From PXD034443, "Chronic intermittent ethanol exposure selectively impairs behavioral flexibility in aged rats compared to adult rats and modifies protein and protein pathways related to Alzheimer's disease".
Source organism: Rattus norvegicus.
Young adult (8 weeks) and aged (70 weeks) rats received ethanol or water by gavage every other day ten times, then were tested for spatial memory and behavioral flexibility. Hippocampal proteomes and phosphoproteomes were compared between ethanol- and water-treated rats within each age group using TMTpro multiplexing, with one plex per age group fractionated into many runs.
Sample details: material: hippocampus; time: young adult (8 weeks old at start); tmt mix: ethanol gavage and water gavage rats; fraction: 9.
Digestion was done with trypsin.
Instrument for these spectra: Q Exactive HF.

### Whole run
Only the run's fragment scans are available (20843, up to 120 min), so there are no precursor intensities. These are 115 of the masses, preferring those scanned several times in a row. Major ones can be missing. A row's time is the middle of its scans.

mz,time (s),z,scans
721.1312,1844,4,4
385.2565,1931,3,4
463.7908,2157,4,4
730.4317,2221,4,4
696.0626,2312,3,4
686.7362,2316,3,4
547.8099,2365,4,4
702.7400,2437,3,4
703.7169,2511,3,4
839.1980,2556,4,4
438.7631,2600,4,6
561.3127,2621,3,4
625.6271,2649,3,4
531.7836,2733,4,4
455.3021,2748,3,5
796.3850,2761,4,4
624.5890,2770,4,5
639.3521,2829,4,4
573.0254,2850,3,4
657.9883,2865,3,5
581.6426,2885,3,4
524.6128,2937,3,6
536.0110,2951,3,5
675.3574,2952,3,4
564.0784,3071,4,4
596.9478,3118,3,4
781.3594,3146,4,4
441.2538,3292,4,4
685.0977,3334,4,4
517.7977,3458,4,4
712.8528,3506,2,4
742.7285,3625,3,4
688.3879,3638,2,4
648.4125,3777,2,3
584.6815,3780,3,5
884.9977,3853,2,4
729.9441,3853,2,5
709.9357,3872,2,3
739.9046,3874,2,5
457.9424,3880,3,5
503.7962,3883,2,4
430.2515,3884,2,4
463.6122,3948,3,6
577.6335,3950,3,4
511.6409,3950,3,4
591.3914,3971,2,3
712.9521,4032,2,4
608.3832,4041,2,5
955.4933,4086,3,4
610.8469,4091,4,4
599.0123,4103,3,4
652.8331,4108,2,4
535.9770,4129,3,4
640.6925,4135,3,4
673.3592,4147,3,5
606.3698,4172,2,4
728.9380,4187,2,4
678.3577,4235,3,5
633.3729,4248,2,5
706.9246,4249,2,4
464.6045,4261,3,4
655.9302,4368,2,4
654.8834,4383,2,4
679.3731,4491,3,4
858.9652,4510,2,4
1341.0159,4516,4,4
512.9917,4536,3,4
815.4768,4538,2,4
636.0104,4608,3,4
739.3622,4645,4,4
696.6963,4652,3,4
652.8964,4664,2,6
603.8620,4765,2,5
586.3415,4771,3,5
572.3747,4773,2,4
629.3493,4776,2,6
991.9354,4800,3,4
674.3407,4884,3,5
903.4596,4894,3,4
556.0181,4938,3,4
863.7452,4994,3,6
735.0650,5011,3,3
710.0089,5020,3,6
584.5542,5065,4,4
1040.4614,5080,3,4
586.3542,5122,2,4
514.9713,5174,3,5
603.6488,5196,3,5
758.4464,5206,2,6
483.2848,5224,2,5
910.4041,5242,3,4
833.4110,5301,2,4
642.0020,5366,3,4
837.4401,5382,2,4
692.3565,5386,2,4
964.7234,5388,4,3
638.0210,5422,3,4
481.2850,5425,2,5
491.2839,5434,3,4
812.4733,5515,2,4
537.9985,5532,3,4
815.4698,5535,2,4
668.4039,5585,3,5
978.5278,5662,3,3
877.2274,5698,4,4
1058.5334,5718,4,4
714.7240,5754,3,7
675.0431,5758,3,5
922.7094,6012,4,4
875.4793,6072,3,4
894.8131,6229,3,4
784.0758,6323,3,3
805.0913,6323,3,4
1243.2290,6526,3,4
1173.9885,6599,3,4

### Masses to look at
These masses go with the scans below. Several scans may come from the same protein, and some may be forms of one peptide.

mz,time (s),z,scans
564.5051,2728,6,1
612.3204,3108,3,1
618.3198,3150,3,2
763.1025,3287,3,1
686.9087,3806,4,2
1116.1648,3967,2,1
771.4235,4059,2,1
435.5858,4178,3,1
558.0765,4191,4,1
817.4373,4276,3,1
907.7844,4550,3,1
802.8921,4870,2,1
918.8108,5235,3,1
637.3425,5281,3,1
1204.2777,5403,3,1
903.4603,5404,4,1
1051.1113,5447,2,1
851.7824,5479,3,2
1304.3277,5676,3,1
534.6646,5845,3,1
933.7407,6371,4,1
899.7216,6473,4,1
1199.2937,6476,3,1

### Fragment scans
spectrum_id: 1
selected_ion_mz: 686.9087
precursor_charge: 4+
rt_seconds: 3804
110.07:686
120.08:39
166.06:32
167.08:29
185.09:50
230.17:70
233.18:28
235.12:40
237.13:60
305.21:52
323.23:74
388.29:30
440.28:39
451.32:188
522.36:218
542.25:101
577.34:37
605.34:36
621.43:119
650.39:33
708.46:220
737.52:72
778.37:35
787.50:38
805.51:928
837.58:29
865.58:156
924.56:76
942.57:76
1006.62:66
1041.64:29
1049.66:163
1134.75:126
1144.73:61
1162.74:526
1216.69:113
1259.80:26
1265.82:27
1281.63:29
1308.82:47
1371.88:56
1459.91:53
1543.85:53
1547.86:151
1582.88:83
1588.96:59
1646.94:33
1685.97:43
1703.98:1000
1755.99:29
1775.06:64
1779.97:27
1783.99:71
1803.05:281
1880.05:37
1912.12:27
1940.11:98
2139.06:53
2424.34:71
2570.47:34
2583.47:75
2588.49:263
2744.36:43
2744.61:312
Hits:
1. (tmtpro)-K(tmtpro)QPSLPLSEDVHPSVAK(tmtpro) (prob. 99%)
What each peak is: 110.07 is imm H | 167.08 is int PS-H2O | 185.09 is int PS | 235.12 is int HP | 237.13 is int VH | 305.21 is whole tag | 451.32 is y1 | 522.36 is y2 | 542.25 is int PLSED | 621.43 is y3 | 708.46 is y4 | 737.52 is b1 | 787.50 is y5-H2O | 805.51 is y5 | 837.58 is a2 | 865.58 is b2 | 924.56 is y6-H2O | 942.57 is y6 | 1041.64 is y7 | 1049.66 is b4 | 1134.75 is a5 | 1144.73 is b5-H2O | 1162.74 is b5 | 1259.80 is b6 | 1459.91 is b8 | 1582.88 is y12 | 1588.96 is b9 | 1685.97 is b10-H2O | 1703.98 is b10 | 1775.06 is a11 | 1803.05 is b11 | 1880.05 is y15 | 1912.12 is a12 | 1940.11 is b12 | 2744.61 is precursor

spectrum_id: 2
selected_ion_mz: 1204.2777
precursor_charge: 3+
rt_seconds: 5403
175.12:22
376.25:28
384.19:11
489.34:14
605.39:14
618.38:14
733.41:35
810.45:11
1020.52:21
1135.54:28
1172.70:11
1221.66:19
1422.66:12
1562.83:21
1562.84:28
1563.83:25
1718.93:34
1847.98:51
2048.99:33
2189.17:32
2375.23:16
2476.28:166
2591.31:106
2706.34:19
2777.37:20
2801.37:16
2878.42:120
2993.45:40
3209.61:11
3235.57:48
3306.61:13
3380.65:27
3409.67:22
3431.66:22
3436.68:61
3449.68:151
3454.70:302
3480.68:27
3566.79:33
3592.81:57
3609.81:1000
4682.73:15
Hits:
1. (tmtpro)-ALEDTADDTGELVEERPPFPAATAPLAQPER (prob. 99%)
What each peak is: 175.12 is y1 | 376.25 is b1 | 384.19 is y3-NH3 | 489.34 is b2 | 618.38 is b3 | 733.41 is b4 | 810.45 is y7 | 1020.52 is b7 | 1135.54 is b8 | 1221.66 is y12 | 1422.66 is b11 | 1562.83 is y15 | 1563.83 is y15 isotope | 1718.93 is y16 | 1847.98 is y17 | 2048.99 is b16 | 2189.17 is y20 | 2375.23 is y22 | 2476.28 is y23 | 2591.31 is y24 | 2706.34 is y25 | 2777.37 is y26 | 2801.37 is b24 | 2878.42 is y27 | 2993.45 is y28 | 3235.57 is y30

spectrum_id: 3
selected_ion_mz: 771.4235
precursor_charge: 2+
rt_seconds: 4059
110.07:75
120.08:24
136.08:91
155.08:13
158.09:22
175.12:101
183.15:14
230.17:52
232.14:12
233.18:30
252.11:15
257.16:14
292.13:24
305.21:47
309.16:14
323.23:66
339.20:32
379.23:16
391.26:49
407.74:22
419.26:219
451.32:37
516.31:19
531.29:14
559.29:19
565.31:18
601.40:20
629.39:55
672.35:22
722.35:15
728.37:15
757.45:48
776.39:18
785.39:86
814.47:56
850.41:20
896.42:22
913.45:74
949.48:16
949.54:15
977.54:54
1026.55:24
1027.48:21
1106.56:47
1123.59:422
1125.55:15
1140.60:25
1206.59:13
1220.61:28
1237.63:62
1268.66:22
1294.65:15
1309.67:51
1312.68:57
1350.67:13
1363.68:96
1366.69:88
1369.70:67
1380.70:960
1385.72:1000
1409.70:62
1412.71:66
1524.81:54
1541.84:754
Hits:
1. (tmtpro)-NPLQGYYQVR (prob. 99%)
What each peak is: 136.08 is imm Y | 158.09 is y1-NH3 | 175.12 is y1 | 257.16 is y2-NH3 | 305.21 is whole tag | 339.20 is int PLQ | 391.26 is a1 | 419.26 is b1 | 516.31 is b2 | 559.29 is int PLQGY | 565.31 is y4 | 601.40 is a3 | 629.39 is b3 | 722.35 is int PLQGYY | 728.37 is y5 | 757.45 is b4 | 785.39 is y6 | 814.47 is b5 | 896.42 is y7-NH3 | 913.45 is y7 | 949.54 is a6 | 977.54 is b6 | 1106.56 is y9-NH3 | 1123.59 is y9 | 1140.60 is b7 | 1268.66 is b8 | 1541.84 is precursor

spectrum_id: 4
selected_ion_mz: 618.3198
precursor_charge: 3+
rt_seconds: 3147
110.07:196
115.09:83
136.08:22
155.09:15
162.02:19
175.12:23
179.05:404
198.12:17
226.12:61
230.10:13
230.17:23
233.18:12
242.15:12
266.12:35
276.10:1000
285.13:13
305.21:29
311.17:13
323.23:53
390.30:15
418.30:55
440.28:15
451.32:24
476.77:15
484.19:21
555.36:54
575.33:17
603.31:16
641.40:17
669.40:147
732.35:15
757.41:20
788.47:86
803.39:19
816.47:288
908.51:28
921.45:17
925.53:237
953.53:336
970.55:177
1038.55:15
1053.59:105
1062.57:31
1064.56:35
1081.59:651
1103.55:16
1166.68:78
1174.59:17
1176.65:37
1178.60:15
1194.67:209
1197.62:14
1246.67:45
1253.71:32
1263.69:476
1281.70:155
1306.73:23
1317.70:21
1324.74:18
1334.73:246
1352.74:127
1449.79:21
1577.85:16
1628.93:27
Hits:
1. (tmtpro)-LHNFHQLSAPQPC(cam) (prob. 99%)
What each peak is: 110.07 is imm H | 179.05 is y1 | 198.12 is int PQ-CO | 226.12 is int PQ | 242.15 is int QL | 266.12 is int HQ | 276.10 is y2 | 285.13 is int FH | 305.21 is whole tag | 390.30 is a1 | 418.30 is b1 | 484.19 is y4-NH3 | 555.36 is b2 | 641.40 is a3 | 669.40 is b3 | 788.47 is a4 | 816.47 is b4 | 925.53 is a5 | 953.53 is b5 | 1053.59 is a6 | 1064.56 is b6-NH3 | 1081.59 is b6 | 1166.68 is a7 | 1176.65 is b7-H2O | 1194.67 is b7 | 1253.71 is a8 | 1263.69 is b8-H2O | 1281.70 is b8 | 1324.74 is a9 | 1334.73 is b9-H2O | 1352.74 is b9 | 1449.79 is b10 | 1577.85 is b11

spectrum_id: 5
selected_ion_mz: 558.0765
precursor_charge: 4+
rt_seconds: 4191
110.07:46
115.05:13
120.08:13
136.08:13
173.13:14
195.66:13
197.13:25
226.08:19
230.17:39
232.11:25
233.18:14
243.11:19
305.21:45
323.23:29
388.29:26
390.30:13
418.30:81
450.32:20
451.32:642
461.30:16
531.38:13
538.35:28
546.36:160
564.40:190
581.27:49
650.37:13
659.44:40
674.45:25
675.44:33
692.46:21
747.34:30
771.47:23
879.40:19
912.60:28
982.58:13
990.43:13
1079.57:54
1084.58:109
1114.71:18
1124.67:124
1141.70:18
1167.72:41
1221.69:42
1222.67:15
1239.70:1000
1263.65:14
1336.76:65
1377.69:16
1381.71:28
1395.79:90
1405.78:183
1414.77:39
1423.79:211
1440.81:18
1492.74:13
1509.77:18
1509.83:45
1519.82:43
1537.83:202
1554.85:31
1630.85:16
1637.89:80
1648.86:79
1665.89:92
Hits:
1. (tmtpro)-IQIPRPDDPSNQIK(tmtpro) (prob. 99%)
What each peak is: 243.11 is int NQ | 305.21 is whole tag | 390.30 is a1 | 418.30 is b1 | 451.32 is y1 | 546.36 is b2 | 564.40 is y2 | 581.27 is int PRPDD | 659.44 is b3 | 674.45 is y3-H2O | 675.44 is y3-NH3 | 692.46 is y3 | 912.60 is b5 | 1124.67 is b7 | 1221.69 is b8-H2O | 1222.67 is b8-NH3 | 1239.70 is b8 | 1336.76 is b9 | 1395.79 is a10 | 1405.78 is b10-H2O | 1423.79 is b10 | 1509.83 is a11 | 1519.82 is b11-H2O | 1537.83 is b11 | 1637.89 is a12 | 1648.86 is b12-NH3 | 1665.89 is b12

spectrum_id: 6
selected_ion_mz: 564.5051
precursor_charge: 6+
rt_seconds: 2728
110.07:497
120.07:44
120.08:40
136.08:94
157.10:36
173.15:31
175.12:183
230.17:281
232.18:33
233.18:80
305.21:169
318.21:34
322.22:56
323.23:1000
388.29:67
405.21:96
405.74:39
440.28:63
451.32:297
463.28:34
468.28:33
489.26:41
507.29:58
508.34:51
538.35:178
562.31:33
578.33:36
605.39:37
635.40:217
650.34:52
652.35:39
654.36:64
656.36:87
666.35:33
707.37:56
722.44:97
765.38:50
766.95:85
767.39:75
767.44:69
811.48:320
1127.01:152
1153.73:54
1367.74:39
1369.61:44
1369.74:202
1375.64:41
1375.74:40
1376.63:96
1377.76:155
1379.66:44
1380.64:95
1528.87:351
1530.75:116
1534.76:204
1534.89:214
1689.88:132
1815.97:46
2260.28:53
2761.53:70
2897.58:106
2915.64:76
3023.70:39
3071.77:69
Hits: not identified

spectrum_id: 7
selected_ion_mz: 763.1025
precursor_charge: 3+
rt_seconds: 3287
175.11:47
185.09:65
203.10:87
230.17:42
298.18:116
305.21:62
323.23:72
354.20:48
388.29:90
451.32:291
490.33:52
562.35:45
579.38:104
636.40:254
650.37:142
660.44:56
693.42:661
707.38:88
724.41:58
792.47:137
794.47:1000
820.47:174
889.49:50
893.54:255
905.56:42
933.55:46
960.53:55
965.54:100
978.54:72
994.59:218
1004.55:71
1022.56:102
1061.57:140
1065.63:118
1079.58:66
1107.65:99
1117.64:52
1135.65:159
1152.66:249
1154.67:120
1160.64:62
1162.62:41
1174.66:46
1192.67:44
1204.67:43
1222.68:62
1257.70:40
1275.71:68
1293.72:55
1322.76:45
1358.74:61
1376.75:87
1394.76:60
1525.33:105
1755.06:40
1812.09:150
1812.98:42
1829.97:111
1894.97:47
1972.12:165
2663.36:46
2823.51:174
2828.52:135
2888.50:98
Hits:
1. TTIC(cam)GK(tmtpro)GLSATVTGGQK(tmtpro) (prob. 99%)
What each peak is: 175.11 is a2 | 185.09 is b2-H2O | 203.10 is b2 | 298.18 is b3-H2O | 305.21 is whole tag | 451.32 is y1 | 490.33 is int GK(tmtpro) | 562.35 is y2-NH3 | 579.38 is y2 | 636.40 is y3 | 650.37 is int C(cam)GK(tmtpro) | 660.44 is int GK(tmtpro)GL | 693.42 is y4 | 707.38 is int C(cam)GK(tmtpro)G | 794.47 is y5 | 893.54 is y6 | 965.54 is b6 | 994.59 is y7 | 1004.55 is b7-H2O | 1022.56 is b7 | 1065.63 is y8 | 1107.65 is a8 | 1117.64 is b8-H2O | 1135.65 is b8 | 1152.66 is y9 | 1204.67 is b9-H2O | 1222.68 is b9 | 1275.71 is b10-H2O | 1293.72 is b10 | 1322.76 is y11 | 1376.75 is b11-H2O | 1394.76 is b11 | 1755.06 is y12 | 1812.09 is y13 | 1972.12 is y14

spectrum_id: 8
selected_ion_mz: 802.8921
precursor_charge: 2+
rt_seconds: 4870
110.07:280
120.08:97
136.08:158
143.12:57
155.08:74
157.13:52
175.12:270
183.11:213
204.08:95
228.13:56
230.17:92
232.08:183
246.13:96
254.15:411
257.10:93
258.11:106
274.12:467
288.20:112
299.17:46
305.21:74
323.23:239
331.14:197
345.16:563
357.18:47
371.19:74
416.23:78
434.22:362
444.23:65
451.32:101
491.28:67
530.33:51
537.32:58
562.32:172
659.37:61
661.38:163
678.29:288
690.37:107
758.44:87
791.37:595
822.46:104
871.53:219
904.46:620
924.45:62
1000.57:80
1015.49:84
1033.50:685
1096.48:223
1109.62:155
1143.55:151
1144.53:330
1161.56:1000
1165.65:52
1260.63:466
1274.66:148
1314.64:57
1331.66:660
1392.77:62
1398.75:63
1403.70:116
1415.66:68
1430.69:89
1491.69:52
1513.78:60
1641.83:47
Hits:
1. IC(cam)AVQEIIEDC(cam)VR (prob. 99%)
What each peak is: 175.12 is y1 | 204.08 is int C(cam)A-CO | 228.13 is int VQ | 232.08 is int C(cam)A | 246.13 is a2 | 258.11 is int QE | 274.12 is b2 | 299.17 is int AVQ | 331.14 is int C(cam)AV | 345.16 is b3 | 357.18 is int VQE | 371.19 is int QEI | 416.23 is a4 | 434.22 is y3 | 444.23 is b4 | 678.29 is y5 | 791.37 is y6 | 904.46 is y7 | 1015.49 is y8-H2O | 1033.50 is y8 | 1143.55 is y9-H2O | 1144.53 is y9-NH3 | 1161.56 is y9 | 1260.63 is y10 | 1314.64 is y11-NH3 | 1331.66 is y11 | 1491.69 is y12

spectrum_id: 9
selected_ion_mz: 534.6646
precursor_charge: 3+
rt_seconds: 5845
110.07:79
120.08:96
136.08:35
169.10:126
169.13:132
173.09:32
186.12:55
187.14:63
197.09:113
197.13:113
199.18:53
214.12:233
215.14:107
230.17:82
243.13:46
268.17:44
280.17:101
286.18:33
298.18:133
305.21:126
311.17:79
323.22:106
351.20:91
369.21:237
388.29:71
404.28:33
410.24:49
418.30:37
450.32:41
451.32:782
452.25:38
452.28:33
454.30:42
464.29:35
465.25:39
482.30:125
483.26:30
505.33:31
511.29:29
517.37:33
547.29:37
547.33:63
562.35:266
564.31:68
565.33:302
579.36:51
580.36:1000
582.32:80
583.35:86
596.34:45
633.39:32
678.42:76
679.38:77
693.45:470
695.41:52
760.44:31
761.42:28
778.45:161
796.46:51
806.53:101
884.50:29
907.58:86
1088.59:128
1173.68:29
Hits:
1. VNPVTALTLLEK(tmtpro) (prob. 99%)
What each peak is: 169.13 is int PV-CO | 173.09 is int TA | 186.12 is a2 | 187.14 is int LT-CO | 197.09 is b2-NH3 | 197.13 is int PV | 214.12 is b2 | 215.14 is int LT | 243.13 is int LE | 268.17 is int TAL-H2O | 280.17 is int PVT-H2O | 286.18 is int TAL | 298.18 is int PVT | 305.21 is whole tag | 311.17 is b3 | 369.21 is int PVTA | 410.24 is b4 | 451.32 is y1 | 482.30 is int PVTAL | 511.29 is b5 | 562.35 is y2-H2O | 564.31 is b6-H2O | 580.36 is y2 | 582.32 is b6 | 583.35 is int PVTALT | 693.45 is y3 | 695.41 is b7 | 778.45 is b8-H2O | 796.46 is b8 | 806.53 is y4 | 907.58 is y5

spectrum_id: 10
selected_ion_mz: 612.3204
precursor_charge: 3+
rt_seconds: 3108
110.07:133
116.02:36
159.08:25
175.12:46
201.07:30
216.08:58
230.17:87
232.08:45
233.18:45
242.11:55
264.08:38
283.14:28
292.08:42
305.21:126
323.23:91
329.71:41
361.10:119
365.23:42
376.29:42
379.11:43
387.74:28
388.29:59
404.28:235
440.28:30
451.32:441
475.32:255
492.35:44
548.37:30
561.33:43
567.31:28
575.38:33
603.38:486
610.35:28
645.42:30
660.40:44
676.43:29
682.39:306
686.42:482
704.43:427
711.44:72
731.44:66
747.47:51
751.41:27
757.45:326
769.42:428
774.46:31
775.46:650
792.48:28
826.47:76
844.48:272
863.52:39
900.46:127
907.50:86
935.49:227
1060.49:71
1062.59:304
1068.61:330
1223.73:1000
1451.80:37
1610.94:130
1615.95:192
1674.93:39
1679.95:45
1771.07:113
Hits:
1. (tmtpro)-VAQTAC(cam)MSAC(cam)K(tmtpro) (prob. 99%)
What each peak is: 159.08 is int SA | 232.08 is int AC(cam) | 264.08 is int C(cam)M-CO | 292.08 is int C(cam)M | 305.21 is whole tag | 361.10 is int C(cam)MS-H2O | 376.29 is a1 | 379.11 is int C(cam)MS | 404.28 is b1 | 451.32 is y1 | 475.32 is b2 | 575.38 is a3 | 603.38 is b3 | 676.43 is a4 | 682.39 is y3 | 686.42 is b4-H2O | 704.43 is b4 | 747.47 is a5 | 751.41 is y4-H2O | 757.45 is b5-H2O | 769.42 is y4 | 775.46 is b5 | 900.46 is y5 | 907.50 is a6 | 935.49 is b6 | 1060.49 is y6

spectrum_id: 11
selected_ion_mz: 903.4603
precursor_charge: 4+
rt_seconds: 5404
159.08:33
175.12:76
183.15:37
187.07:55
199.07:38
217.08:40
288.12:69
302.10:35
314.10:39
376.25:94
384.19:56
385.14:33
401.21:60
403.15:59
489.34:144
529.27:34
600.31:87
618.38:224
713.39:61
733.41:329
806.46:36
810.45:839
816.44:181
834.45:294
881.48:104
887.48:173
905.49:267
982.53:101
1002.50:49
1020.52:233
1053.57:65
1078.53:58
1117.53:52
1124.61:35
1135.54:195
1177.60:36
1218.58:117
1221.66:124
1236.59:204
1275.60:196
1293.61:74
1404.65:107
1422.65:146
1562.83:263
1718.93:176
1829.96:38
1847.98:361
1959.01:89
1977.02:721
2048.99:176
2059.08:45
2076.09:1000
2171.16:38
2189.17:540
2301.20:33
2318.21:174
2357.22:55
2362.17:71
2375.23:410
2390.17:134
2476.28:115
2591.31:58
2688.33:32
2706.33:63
The same neutral mass as scan 2, in a different charge state and at about the same time. The peaks in common include scan 2's y15, y16, y17, y20, y22, y23, y24 and y25.
Hits:
1. (tmtpro)-ALEDTADDTGELVEERPPFPAATAPLAQPER (prob. 99%)
What each peak is: 159.08 is int TG | 175.12 is y1 | 187.07 is int AD | 199.07 is int DT-H2O | 217.08 is int DT | 288.12 is int DTA | 302.10 is int ADD | 376.25 is b1 | 384.19 is y3-NH3 | 401.21 is y3 | 403.15 is int DTAD | 489.34 is b2 | 529.27 is y4 | 600.31 is y5 | 618.38 is b3 | 713.39 is y6 | 733.41 is b4 | 806.46 is a5 | 810.45 is y7 | 816.44 is b5-H2O | 834.45 is b5 | 881.48 is y8 | 887.48 is b6-H2O | 905.49 is b6 | 982.53 is y9 | 1002.50 is b7-H2O | 1020.52 is b7 | 1053.57 is y10 | 1117.53 is b8-H2O | 1124.61 is y11 | 1135.54 is b8 | 1218.58 is b9-H2O | 1221.66 is y12 | 1236.59 is b9 | 1275.60 is b10-H2O | 1293.61 is b10 | 1404.65 is b11-H2O | 1422.65 is b11 | 1562.83 is y15 | 1718.93 is y16 | 1829.96 is y17-H2O | 1847.98 is y17 | 1959.01 is y18-H2O | 1977.02 is y18 | 2048.99 is b16 | 2076.09 is y19 | 2171.16 is y20-H2O | 2189.17 is y20 | 2301.20 is y21-NH3 | 2318.21 is y21 | 2357.22 is y22-H2O | 2362.17 is a19 | 2375.23 is y22 | 2390.17 is b19 | 2476.28 is y23 | 2591.31 is y24 | 2688.33 is y25-H2O | 2706.33 is y25

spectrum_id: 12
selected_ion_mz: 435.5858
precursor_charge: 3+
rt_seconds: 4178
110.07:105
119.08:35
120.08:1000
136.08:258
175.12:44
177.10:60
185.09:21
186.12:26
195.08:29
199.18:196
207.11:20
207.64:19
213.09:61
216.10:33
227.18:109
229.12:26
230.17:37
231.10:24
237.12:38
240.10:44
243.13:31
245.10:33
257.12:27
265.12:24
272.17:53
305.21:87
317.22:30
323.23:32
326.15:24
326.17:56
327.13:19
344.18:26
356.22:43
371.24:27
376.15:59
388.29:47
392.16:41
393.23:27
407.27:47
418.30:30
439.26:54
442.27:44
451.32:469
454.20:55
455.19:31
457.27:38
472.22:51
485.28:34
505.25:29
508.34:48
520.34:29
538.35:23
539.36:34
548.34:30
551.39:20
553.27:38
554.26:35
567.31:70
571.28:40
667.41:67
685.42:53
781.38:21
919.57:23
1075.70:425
Hits:
1. LIETYFSK(tmtpro) (prob. 99%)
What each peak is: 120.08 is imm F | 136.08 is imm Y | 199.18 is a2 | 213.09 is int ET-H2O | 227.18 is b2 | 231.10 is int ET | 237.12 is int TY-CO | 243.13 is int IE | 265.12 is int TY | 305.21 is whole tag | 326.17 is int IET-H2O | 344.18 is int IET | 356.22 is b3 | 439.26 is b4-H2O | 451.32 is y1 | 457.27 is b4 | 520.34 is y2-H2O | 538.35 is y2 | 667.41 is y3-H2O | 685.42 is y3

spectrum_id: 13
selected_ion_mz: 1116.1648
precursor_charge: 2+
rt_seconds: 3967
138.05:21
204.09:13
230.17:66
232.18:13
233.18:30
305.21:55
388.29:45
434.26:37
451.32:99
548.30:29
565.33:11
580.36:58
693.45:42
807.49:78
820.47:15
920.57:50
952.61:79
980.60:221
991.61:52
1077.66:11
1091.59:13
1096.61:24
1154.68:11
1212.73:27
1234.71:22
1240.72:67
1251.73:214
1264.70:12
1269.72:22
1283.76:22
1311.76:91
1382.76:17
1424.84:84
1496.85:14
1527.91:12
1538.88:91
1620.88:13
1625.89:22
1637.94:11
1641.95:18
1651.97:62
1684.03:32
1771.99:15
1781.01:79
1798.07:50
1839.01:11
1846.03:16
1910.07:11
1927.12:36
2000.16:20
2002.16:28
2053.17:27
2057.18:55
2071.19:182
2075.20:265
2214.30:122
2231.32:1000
Hits:
1. (tmtpro)-ENK(tmtpro)PYALNLEK(tmtpro) (prob. 99%)
What each peak is: 305.21 is whole tag | 434.26 is b1 | 451.32 is y1 | 548.30 is b2 | 580.36 is y2 | 693.45 is y3 | 807.49 is y4 | 920.57 is y5 | 952.61 is a3 | 980.60 is b3 | 991.61 is y6 | 1077.66 is b4 | 1154.68 is y7 | 1212.73 is a5 | 1234.71 is y8-NH3 | 1240.72 is b5 | 1251.73 is y8 | 1283.76 is a6 | 1311.76 is b6 | 1424.84 is b7 | 1538.88 is b8 | 1651.97 is b9 | 1684.03 is y9 | 1781.01 is b10 | 1798.07 is y10 | 2231.32 is precursor

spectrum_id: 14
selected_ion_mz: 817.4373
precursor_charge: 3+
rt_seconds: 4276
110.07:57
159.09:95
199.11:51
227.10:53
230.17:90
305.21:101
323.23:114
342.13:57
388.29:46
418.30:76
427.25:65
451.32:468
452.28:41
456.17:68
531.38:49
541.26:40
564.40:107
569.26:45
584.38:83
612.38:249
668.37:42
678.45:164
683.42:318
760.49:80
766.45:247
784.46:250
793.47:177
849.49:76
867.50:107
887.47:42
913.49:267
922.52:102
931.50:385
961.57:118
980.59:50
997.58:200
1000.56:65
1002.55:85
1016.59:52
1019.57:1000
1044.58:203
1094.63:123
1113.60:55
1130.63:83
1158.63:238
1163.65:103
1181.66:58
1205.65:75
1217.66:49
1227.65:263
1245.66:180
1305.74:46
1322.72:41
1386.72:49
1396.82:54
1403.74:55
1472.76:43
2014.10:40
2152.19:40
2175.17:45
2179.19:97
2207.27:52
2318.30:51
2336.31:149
Hits:
1. (tmtpro)-GHIATM(ox)LNSWPEDNIK(tmtpro) (prob. 99%)
What each peak is: 110.07 is imm H | 159.09 is imm W | 199.11 is int PE-CO | 227.10 is int PE | 305.21 is whole tag | 342.13 is int PED | 451.32 is y1 | 456.17 is int PEDN | 564.40 is y2 | 569.26 is int PEDNI | 584.38 is a3 | 612.38 is b3 | 678.45 is y3 | 683.42 is b4 | 766.45 is b5-H2O | 784.46 is b5 | 793.47 is y4 | 867.50 is b6-CH4SO | 913.49 is b6-H2O | 922.52 is y5 | 931.50 is b6 | 980.59 is b7-CH4SO | 1002.55 is y6-NH3 | 1016.59 is a7 | 1019.57 is y6 | 1044.58 is b7 | 1094.63 is b8-CH4SO | 1130.63 is a8 | 1158.63 is b8 | 1181.66 is b9-CH4SO | 1205.65 is y7 | 1217.66 is a9 | 1227.65 is b9-H2O | 1245.66 is b9

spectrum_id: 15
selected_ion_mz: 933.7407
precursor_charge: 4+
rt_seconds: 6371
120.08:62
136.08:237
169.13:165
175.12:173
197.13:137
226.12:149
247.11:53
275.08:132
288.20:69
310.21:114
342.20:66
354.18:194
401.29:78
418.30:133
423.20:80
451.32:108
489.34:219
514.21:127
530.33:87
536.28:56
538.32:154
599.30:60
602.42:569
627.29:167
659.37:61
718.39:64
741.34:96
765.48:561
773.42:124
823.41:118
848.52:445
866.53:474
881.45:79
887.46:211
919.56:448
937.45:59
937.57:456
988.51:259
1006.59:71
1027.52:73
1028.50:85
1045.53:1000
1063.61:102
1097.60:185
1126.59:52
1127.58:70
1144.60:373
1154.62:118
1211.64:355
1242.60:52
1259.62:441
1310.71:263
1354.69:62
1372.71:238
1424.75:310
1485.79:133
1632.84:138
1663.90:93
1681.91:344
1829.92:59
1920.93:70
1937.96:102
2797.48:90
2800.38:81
Hits:
1. (tmtpro)-LALYTAC(cam)GGVNPQQC(cam)LPVLLDVGTNNEELLR (prob. 99%)
What each peak is: 136.08 is imm Y | 169.13 is int PV-CO | 175.12 is y1 | 197.13 is int PV | 226.12 is int PQ | 275.08 is int C(cam)GG | 288.20 is y2 | 310.21 is int LPV | 342.20 is int LLD | 354.18 is int PQQ | 401.29 is y3 | 418.30 is b1 | 489.34 is b2 | 514.21 is int PQQC(cam) | 530.33 is y4 | 538.32 is int PVLLD | 602.42 is b3 | 627.29 is int PQQC(cam)L | 659.37 is y5 | 765.48 is b4 | 773.42 is y6 | 848.52 is b5-H2O | 866.53 is b5 | 887.46 is y7 | 919.56 is b6-H2O | 937.57 is b6 | 988.51 is y8 | 1027.52 is y9-H2O | 1028.50 is y9-NH3 | 1045.53 is y9 | 1097.60 is b7 | 1126.59 is y10-H2O | 1127.58 is y10-NH3 | 1144.60 is y10 | 1154.62 is b8 | 1211.64 is b9 | 1242.60 is y11-NH3 | 1259.62 is y11 | 1310.71 is b10 | 1354.69 is y12-H2O | 1372.71 is y12 | 1424.75 is b11 | 1485.79 is y13 | 1632.84 is b13-NH3 | 1663.90 is y15-H2O | 1681.91 is y15 | 1920.93 is b15-NH3 | 1937.96 is b15

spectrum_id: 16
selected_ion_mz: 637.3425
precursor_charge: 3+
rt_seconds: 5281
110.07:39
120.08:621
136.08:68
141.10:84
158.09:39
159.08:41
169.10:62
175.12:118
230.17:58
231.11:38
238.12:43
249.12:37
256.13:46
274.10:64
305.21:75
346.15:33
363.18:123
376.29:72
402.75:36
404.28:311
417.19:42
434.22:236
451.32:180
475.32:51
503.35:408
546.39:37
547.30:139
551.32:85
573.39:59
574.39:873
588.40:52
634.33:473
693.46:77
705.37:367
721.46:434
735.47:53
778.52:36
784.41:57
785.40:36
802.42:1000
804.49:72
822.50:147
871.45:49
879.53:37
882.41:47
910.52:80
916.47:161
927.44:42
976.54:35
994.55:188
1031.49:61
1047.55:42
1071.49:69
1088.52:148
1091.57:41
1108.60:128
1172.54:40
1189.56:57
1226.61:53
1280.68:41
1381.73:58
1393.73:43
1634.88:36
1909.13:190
Hits:
1. (tmtpro)-VVAFTGDNPASLAGMR (prob. 99%)
What each peak is: 120.08 is imm F | 141.10 is int PA-CO | 158.09 is y1-NH3 | 159.08 is int TG | 169.10 is int PA | 175.12 is y1 | 231.11 is int FT-H2O | 238.12 is int PAS-H2O | 249.12 is int FT | 256.13 is int PAS | 274.10 is int TGD | 305.21 is whole tag | 346.15 is y3-NH3 | 363.18 is y3 | 376.29 is a1 | 404.28 is b1 | 417.19 is y4-NH3 | 434.22 is y4 | 503.35 is b2 | 546.39 is a3 | 547.30 is y5 | 574.39 is b3 | 634.33 is y6 | 693.46 is a4 | 705.37 is y7 | 721.46 is b4 | 784.41 is y8-H2O | 785.40 is y8-NH3 | 802.42 is y8 | 804.49 is b5-H2O | 822.50 is b5 | 879.53 is b6 | 916.47 is y9 | 976.54 is b7-H2O | 994.55 is b7 | 1031.49 is y10 | 1071.49 is y11-NH3 | 1088.52 is y11 | 1091.57 is b8-NH3 | 1108.60 is b8 | 1172.54 is y12-NH3 | 1189.56 is y12

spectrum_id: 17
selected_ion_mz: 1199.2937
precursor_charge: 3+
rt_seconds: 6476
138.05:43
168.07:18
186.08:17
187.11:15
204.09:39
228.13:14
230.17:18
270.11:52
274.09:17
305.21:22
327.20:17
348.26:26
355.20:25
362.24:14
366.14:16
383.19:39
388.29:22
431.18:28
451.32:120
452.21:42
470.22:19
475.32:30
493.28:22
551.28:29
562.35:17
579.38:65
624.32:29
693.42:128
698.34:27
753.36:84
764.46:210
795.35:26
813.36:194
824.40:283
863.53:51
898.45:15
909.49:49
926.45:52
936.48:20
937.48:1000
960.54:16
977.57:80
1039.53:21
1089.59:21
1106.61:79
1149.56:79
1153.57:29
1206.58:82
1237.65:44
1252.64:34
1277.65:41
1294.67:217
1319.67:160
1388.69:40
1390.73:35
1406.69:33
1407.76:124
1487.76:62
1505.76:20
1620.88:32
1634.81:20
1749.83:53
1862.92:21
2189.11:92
Hits:
1. (tmtpro)-GMMEALPDGLSVEDILNVLGMENVANQK(tmtpro) (prob. 99%)
What each peak is: 187.11 is int SV | 228.13 is int LN | 270.11 is int PDG | 305.21 is whole tag | 327.20 is int LNV | 362.24 is b1 | 383.19 is int LPDG | 431.18 is int SVED | 451.32 is y1 | 470.22 is int PDGLS | 493.28 is b2 | 562.35 is y2-NH3 | 579.38 is y2 | 624.32 is b3 | 693.42 is y3 | 753.36 is b4 | 764.46 is y4 | 824.40 is b5 | 863.53 is y5 | 909.49 is a6 | 937.48 is b6 | 960.54 is y6-NH3 | 977.57 is y6 | 1089.59 is y7-NH3 | 1106.61 is y7 | 1149.56 is b8 | 1206.58 is b9 | 1237.65 is y8 | 1277.65 is y9-NH3 | 1294.67 is y9 | 1319.67 is b10 | 1388.69 is b11-H2O | 1390.73 is y10-NH3 | 1406.69 is b11 | 1407.76 is y10 | 1487.76 is b12-H2O | 1505.76 is b12 | 1620.88 is y12 | 1634.81 is b13 | 1749.83 is b14 | 1862.92 is b15 | 2189.11 is b18

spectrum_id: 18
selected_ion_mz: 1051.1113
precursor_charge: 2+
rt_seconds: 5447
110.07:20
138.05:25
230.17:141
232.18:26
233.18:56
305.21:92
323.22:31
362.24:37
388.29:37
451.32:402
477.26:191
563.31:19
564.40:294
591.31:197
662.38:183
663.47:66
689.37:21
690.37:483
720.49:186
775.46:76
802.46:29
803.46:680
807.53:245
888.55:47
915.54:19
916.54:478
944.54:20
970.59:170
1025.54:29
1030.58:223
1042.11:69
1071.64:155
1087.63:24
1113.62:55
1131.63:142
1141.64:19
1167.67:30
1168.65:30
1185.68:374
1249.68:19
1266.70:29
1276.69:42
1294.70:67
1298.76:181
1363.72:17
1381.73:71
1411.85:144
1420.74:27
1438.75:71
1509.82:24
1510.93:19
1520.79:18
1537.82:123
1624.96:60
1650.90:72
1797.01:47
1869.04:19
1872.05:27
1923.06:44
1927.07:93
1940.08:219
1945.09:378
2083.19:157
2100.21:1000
Hits:
1. (tmtpro)-GDNVLINTYSGVLK(tmtpro) (prob. 99%)
What each peak is: 305.21 is whole tag | 362.24 is b1 | 451.32 is y1 | 477.26 is b2 | 563.31 is a3 | 564.40 is y2 | 591.31 is b3 | 662.38 is a4 | 663.47 is y3 | 690.37 is b4 | 720.49 is y4 | 775.46 is a5 | 803.46 is b5 | 807.53 is y5 | 888.55 is a6 | 916.54 is b6 | 970.59 is y6 | 1030.58 is b7 | 1042.11 is precursor-H2O^2+ | 1071.64 is y7 | 1113.62 is b8-H2O | 1131.63 is b8 | 1167.67 is y8-H2O | 1168.65 is y8-NH3 | 1185.68 is y8 | 1266.70 is a9 | 1276.69 is b9-H2O | 1294.70 is b9 | 1298.76 is y9 | 1363.72 is b10-H2O | 1381.73 is b10 | 1411.85 is y10 | 1420.74 is b11-H2O | 1438.75 is b11 | 1509.82 is a12 | 1520.79 is b12-NH3 | 1537.82 is b12 | 1624.96 is y12 | 1650.90 is b13

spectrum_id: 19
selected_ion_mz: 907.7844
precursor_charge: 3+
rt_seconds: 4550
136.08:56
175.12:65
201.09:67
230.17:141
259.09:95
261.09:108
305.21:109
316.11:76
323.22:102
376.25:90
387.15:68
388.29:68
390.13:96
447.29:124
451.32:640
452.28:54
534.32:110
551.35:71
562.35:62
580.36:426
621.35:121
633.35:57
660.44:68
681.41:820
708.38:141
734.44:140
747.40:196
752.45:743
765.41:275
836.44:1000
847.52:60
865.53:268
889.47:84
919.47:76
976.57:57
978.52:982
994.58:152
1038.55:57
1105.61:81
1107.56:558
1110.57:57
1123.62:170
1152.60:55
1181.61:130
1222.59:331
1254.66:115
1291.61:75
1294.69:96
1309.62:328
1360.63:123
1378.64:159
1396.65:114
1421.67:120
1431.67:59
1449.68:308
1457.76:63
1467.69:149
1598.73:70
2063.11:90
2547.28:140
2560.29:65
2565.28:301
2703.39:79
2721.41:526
Hits:
1. (tmtpro)-AASSSGAAAEDSSAMEELATEK(tmtpro) (prob. 99%)
What each peak is: 201.09 is int AE | 259.09 is int EE | 261.09 is int ME | 305.21 is whole tag | 316.11 is int AED | 376.25 is b1 | 387.15 is int AAED | 390.13 is int MEE | 447.29 is b2 | 451.32 is y1 | 534.32 is b3 | 562.35 is y2-H2O | 580.36 is y2 | 621.35 is b4 | 681.41 is y3 | 708.38 is b5 | 734.44 is y4-H2O | 747.40 is b6-H2O | 752.45 is y4 | 765.41 is b6 | 836.44 is b7 | 847.52 is y5-H2O | 865.53 is y5 | 889.47 is b8-H2O | 976.57 is y6-H2O | 978.52 is b9 | 994.58 is y6 | 1105.61 is y7-H2O | 1107.56 is b10 | 1123.62 is y7 | 1222.59 is b11 | 1254.66 is y8 | 1291.61 is b12-H2O | 1309.62 is b12 | 1378.64 is b13-H2O | 1396.65 is b13 | 1449.68 is b14-H2O | 1467.69 is b14 | 1598.73 is b15

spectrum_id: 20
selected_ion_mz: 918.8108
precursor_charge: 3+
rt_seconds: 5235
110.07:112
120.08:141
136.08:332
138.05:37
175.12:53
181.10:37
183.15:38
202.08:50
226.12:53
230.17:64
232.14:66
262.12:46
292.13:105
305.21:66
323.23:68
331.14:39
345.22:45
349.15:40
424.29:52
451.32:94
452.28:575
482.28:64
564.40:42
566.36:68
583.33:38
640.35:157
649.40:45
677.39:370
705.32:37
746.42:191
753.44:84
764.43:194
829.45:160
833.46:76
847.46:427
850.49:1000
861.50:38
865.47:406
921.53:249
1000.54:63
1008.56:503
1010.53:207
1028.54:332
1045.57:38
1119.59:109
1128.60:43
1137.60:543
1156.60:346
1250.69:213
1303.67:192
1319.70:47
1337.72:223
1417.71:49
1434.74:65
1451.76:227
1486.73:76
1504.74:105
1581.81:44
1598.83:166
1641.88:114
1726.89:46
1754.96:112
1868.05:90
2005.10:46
Hits:
1. (tmtpro)-FPQSTYQFNSLESAPLGTHLGR (prob. 99%)
What each peak is: 110.07 is imm H | 120.08 is imm F | 136.08 is imm Y | 175.12 is y1 | 202.08 is int NS | 226.12 is int PQ | 232.14 is y2 | 262.12 is int FN | 292.13 is int YQ | 305.21 is whole tag | 331.14 is int FNS-H2O | 345.22 is y3 | 349.15 is int FNS | 424.29 is a1 | 452.28 is b1 | 482.28 is y4 | 583.33 is y5 | 640.35 is y6 | 649.40 is a3 | 677.39 is b3 | 705.32 is int PQSTYQ | 746.42 is b4-H2O | 753.44 is y7 | 764.43 is b4 | 833.46 is y8-NH3 | 847.46 is b5-H2O | 850.49 is y8 | 865.47 is b5 | 921.53 is y9 | 1000.54 is a6 | 1008.56 is y10 | 1010.53 is b6-H2O | 1028.54 is b6 | 1119.59 is y11-H2O | 1128.60 is a7 | 1137.60 is y11 | 1156.60 is b7 | 1250.69 is y12 | 1303.67 is b8 | 1319.70 is y13-H2O | 1337.72 is y13 | 1417.71 is b9 | 1434.74 is y14-NH3 | 1451.76 is y14 | 1486.73 is b10-H2O | 1504.74 is b10 | 1581.81 is y15-NH3 | 1598.83 is y15 | 1726.89 is y16

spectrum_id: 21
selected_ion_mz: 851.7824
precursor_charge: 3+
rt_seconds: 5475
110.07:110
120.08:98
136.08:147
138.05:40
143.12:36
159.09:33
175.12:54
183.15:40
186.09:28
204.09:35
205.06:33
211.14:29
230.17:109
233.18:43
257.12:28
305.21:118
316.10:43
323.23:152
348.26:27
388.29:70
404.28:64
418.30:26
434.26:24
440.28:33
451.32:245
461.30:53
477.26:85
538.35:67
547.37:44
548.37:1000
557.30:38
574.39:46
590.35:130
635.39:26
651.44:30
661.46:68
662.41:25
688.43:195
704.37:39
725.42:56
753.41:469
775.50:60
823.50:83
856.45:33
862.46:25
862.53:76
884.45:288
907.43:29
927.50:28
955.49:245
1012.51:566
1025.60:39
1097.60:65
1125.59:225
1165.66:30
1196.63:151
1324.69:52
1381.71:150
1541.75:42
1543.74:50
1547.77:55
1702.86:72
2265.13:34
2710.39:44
Hits:
1. (tmtpro)-GDLYMAGLAQGM(ox)YSNLPK(tmtpro) (prob. 99%)
What each peak is: 136.08 is imm Y | 183.15 is int LP-CO | 186.09 is int QG | 205.06 is int GM(ox) | 211.14 is int LP | 257.12 is int AQG | 305.21 is whole tag | 451.32 is y1 | 477.26 is b2 | 548.37 is y2 | 590.35 is b3 | 661.46 is y3 | 725.42 is a4 | 753.41 is b4 | 775.50 is y4 | 856.45 is a5 | 862.53 is y5 | 884.45 is b5 | 927.50 is a6 | 955.49 is b6 | 1012.51 is b7 | 1025.60 is y6 | 1097.60 is a8 | 1125.59 is b8 | 1165.66 is y8-CH4SO | 1196.63 is b9 | 1324.69 is b10 | 1381.71 is b11

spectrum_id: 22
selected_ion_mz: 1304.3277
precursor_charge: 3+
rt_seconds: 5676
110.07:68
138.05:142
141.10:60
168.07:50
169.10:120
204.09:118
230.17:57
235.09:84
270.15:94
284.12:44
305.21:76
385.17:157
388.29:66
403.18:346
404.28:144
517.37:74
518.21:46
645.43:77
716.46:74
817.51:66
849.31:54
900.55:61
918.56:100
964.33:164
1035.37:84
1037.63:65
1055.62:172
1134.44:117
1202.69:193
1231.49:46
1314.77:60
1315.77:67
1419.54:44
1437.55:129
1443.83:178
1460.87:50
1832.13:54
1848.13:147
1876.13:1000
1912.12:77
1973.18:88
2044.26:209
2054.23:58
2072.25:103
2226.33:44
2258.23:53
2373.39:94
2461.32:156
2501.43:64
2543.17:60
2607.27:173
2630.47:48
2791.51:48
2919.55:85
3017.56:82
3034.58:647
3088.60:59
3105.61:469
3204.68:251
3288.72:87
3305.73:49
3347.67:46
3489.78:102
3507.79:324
Hits:
1. (tmtpro)-VIQATTHFLQK(tmtpro)PVPGFEEC(cam)EDAVTSDPATD (prob. 99%)
What each peak is: 110.07 is imm H | 141.10 is int PA-CO | 169.10 is int PA | 235.09 is y2 | 270.15 is int PAT | 284.12 is int DPA | 305.21 is whole tag | 385.17 is y4-H2O | 403.18 is y4 | 404.28 is b1 | 517.37 is b2 | 518.21 is y5 | 645.43 is b3 | 716.46 is b4 | 817.51 is b5 | 900.55 is b6-H2O | 918.56 is b6 | 1055.62 is b7 | 1202.69 is b8 | 1315.77 is b9 | 1443.83 is b10 | 1848.13 is a11 | 1876.13 is b11 | 1973.18 is b12 | 2044.26 is a13 | 2054.23 is b13-H2O | 2072.25 is b13 | 2226.33 is b15 | 2373.39 is b16 | 2791.51 is b19 | 3017.56 is b21-H2O | 3088.60 is b22-H2O | 3288.72 is b24-H2O

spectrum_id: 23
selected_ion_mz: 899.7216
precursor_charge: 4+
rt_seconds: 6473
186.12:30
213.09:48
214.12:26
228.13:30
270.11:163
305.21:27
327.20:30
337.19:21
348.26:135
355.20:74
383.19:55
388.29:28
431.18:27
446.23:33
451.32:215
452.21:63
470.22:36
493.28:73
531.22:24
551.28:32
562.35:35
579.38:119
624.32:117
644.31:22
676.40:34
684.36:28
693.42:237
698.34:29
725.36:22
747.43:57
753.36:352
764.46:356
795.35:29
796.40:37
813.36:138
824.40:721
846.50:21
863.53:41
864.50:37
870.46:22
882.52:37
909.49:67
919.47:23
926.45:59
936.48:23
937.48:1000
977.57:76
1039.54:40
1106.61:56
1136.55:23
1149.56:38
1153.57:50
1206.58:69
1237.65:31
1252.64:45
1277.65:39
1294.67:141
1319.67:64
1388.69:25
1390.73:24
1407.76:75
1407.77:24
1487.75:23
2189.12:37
The same neutral mass as scan 17, in a different charge state and at about the same time. The peaks in common include scan 17's y3, y4, y5, y6, y7, y8, y9 and y10.
Hits:
1. (tmtpro)-GMMEALPDGLSVEDILNVLGMENVANQK(tmtpro) (prob. 99%)
What each peak is: 186.12 is int NV-CO | 213.09 is int PD | 214.12 is int NV | 228.13 is int LN | 270.11 is int PDG | 305.21 is whole tag | 327.20 is int LNV | 383.19 is int LPDG | 431.18 is int SVED | 451.32 is y1 | 470.22 is int PDGLS | 493.28 is b2 | 562.35 is y2-NH3 | 579.38 is y2 | 624.32 is b3 | 676.40 is y3-NH3 | 693.42 is y3 | 725.36 is a4 | 747.43 is y4-NH3 | 753.36 is b4 | 764.46 is y4 | 796.40 is a5 | 824.40 is b5 | 846.50 is y5-NH3 | 863.53 is y5 | 909.49 is a6 | 919.47 is b6-H2O | 937.48 is b6 | 977.57 is y6 | 1106.61 is y7 | 1149.56 is b8 | 1206.58 is b9 | 1237.65 is y8 | 1277.65 is y9-NH3 | 1294.67 is y9 | 1319.67 is b10 | 1388.69 is b11-H2O | 1390.73 is y10-NH3 | 1407.76 is y10 | 1487.75 is b12-H2O | 2189.12 is b18

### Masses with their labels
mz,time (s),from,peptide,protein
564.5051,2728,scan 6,not assigned,-
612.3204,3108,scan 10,(tmtpro)-VAQTAC(cam)MSAC(cam)K(tmtpro),Exoc6b
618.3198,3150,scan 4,(tmtpro)-LHNFHQLSAPQPC(cam),Prmt5
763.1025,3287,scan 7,TTIC(cam)GK(tmtpro)GLSATVTGGQK(tmtpro),Plp1
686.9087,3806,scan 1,(tmtpro)-K(tmtpro)QPSLPLSEDVHPSVAK(tmtpro),Bag5
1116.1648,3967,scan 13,(tmtpro)-ENK(tmtpro)PYALNLEK(tmtpro),Scg2
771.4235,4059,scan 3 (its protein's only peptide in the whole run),(tmtpro)-NPLQGYYQVR,Adgrl1 (rests on one peptide)
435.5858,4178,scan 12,LIETYFSK(tmtpro),Plp1
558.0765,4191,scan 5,(tmtpro)-IQIPRPDDPSNQIK(tmtpro),Hdlbp
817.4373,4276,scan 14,(tmtpro)-GHIATM(ox)LNSWPEDNIK(tmtpro),Me3
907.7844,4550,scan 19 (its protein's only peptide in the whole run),(tmtpro)-AASSSGAAAEDSSAMEELATEK(tmtpro),Slc9a7 (rests on one peptide)
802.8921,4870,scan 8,IC(cam)AVQEIIEDC(cam)VR,Bag5
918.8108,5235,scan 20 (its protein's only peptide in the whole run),(tmtpro)-FPQSTYQFNSLESAPLGTHLGR,Cdh9 (rests on one peptide)
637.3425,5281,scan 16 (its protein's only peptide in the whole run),(tmtpro)-VVAFTGDNPASLAGMR,Xylb (rests on one peptide)
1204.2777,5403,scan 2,(tmtpro)-ALEDTADDTGELVEERPPFPAATAPLAQPER,RCG36779 (A6JSG8)
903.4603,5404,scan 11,(tmtpro)-ALEDTADDTGELVEERPPFPAATAPLAQPER,RCG36779 (A6JSG8)
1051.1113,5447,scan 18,(tmtpro)-GDNVLINTYSGVLK(tmtpro),Map3k5
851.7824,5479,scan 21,(tmtpro)-GDLYMAGLAQGM(ox)YSNLPK(tmtpro),Nrxn3
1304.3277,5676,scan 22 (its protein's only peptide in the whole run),(tmtpro)-VIQATTHFLQK(tmtpro)PVPGFEEC(cam)EDAVTSDPATD,Fntb (rests on one peptide)
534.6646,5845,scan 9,VNPVTALTLLEK(tmtpro),Exoc6b
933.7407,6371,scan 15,(tmtpro)-LALYTAC(cam)GGVNPQQC(cam)LPVLLDVGTNNEELLR,Me3
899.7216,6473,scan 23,(tmtpro)-GMMEALPDGLSVEDILNVLGMENVANQK(tmtpro),Scg2
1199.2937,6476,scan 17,(tmtpro)-GMMEALPDGLSVEDILNVLGMENVANQK(tmtpro),Scg2

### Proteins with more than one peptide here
- Scans 1 and 8: 2 peptides of BAG family molecular chaperone regulator 5 (Bag5, Q5QJC9). These scans cover residues 156-185 of its 447 residues.
- Scans 7 and 12: 2 peptides of Myelin proteolipid protein (Plp1, P60203). These scans cover residues 46-53 and 106-122 of its 277 residues.
- Scans 9 and 10: 2 peptides of Exocyst complex component (Exoc6b, A0ABK0M2U2). These scans cover residues 662-672 and 758-769 of its 814 residues.
- Scans 13, 17 and 23: 2 peptides of Secretogranin-2 (Scg2, P10362). These scans cover residues 133-143 and 424-451 of its 619 residues.
- Scans 14 and 15: 2 peptides of Malic enzyme (Me3, A0A0G2K4C6). These scans cover residues 166-181 and 263-293 of its 658 residues.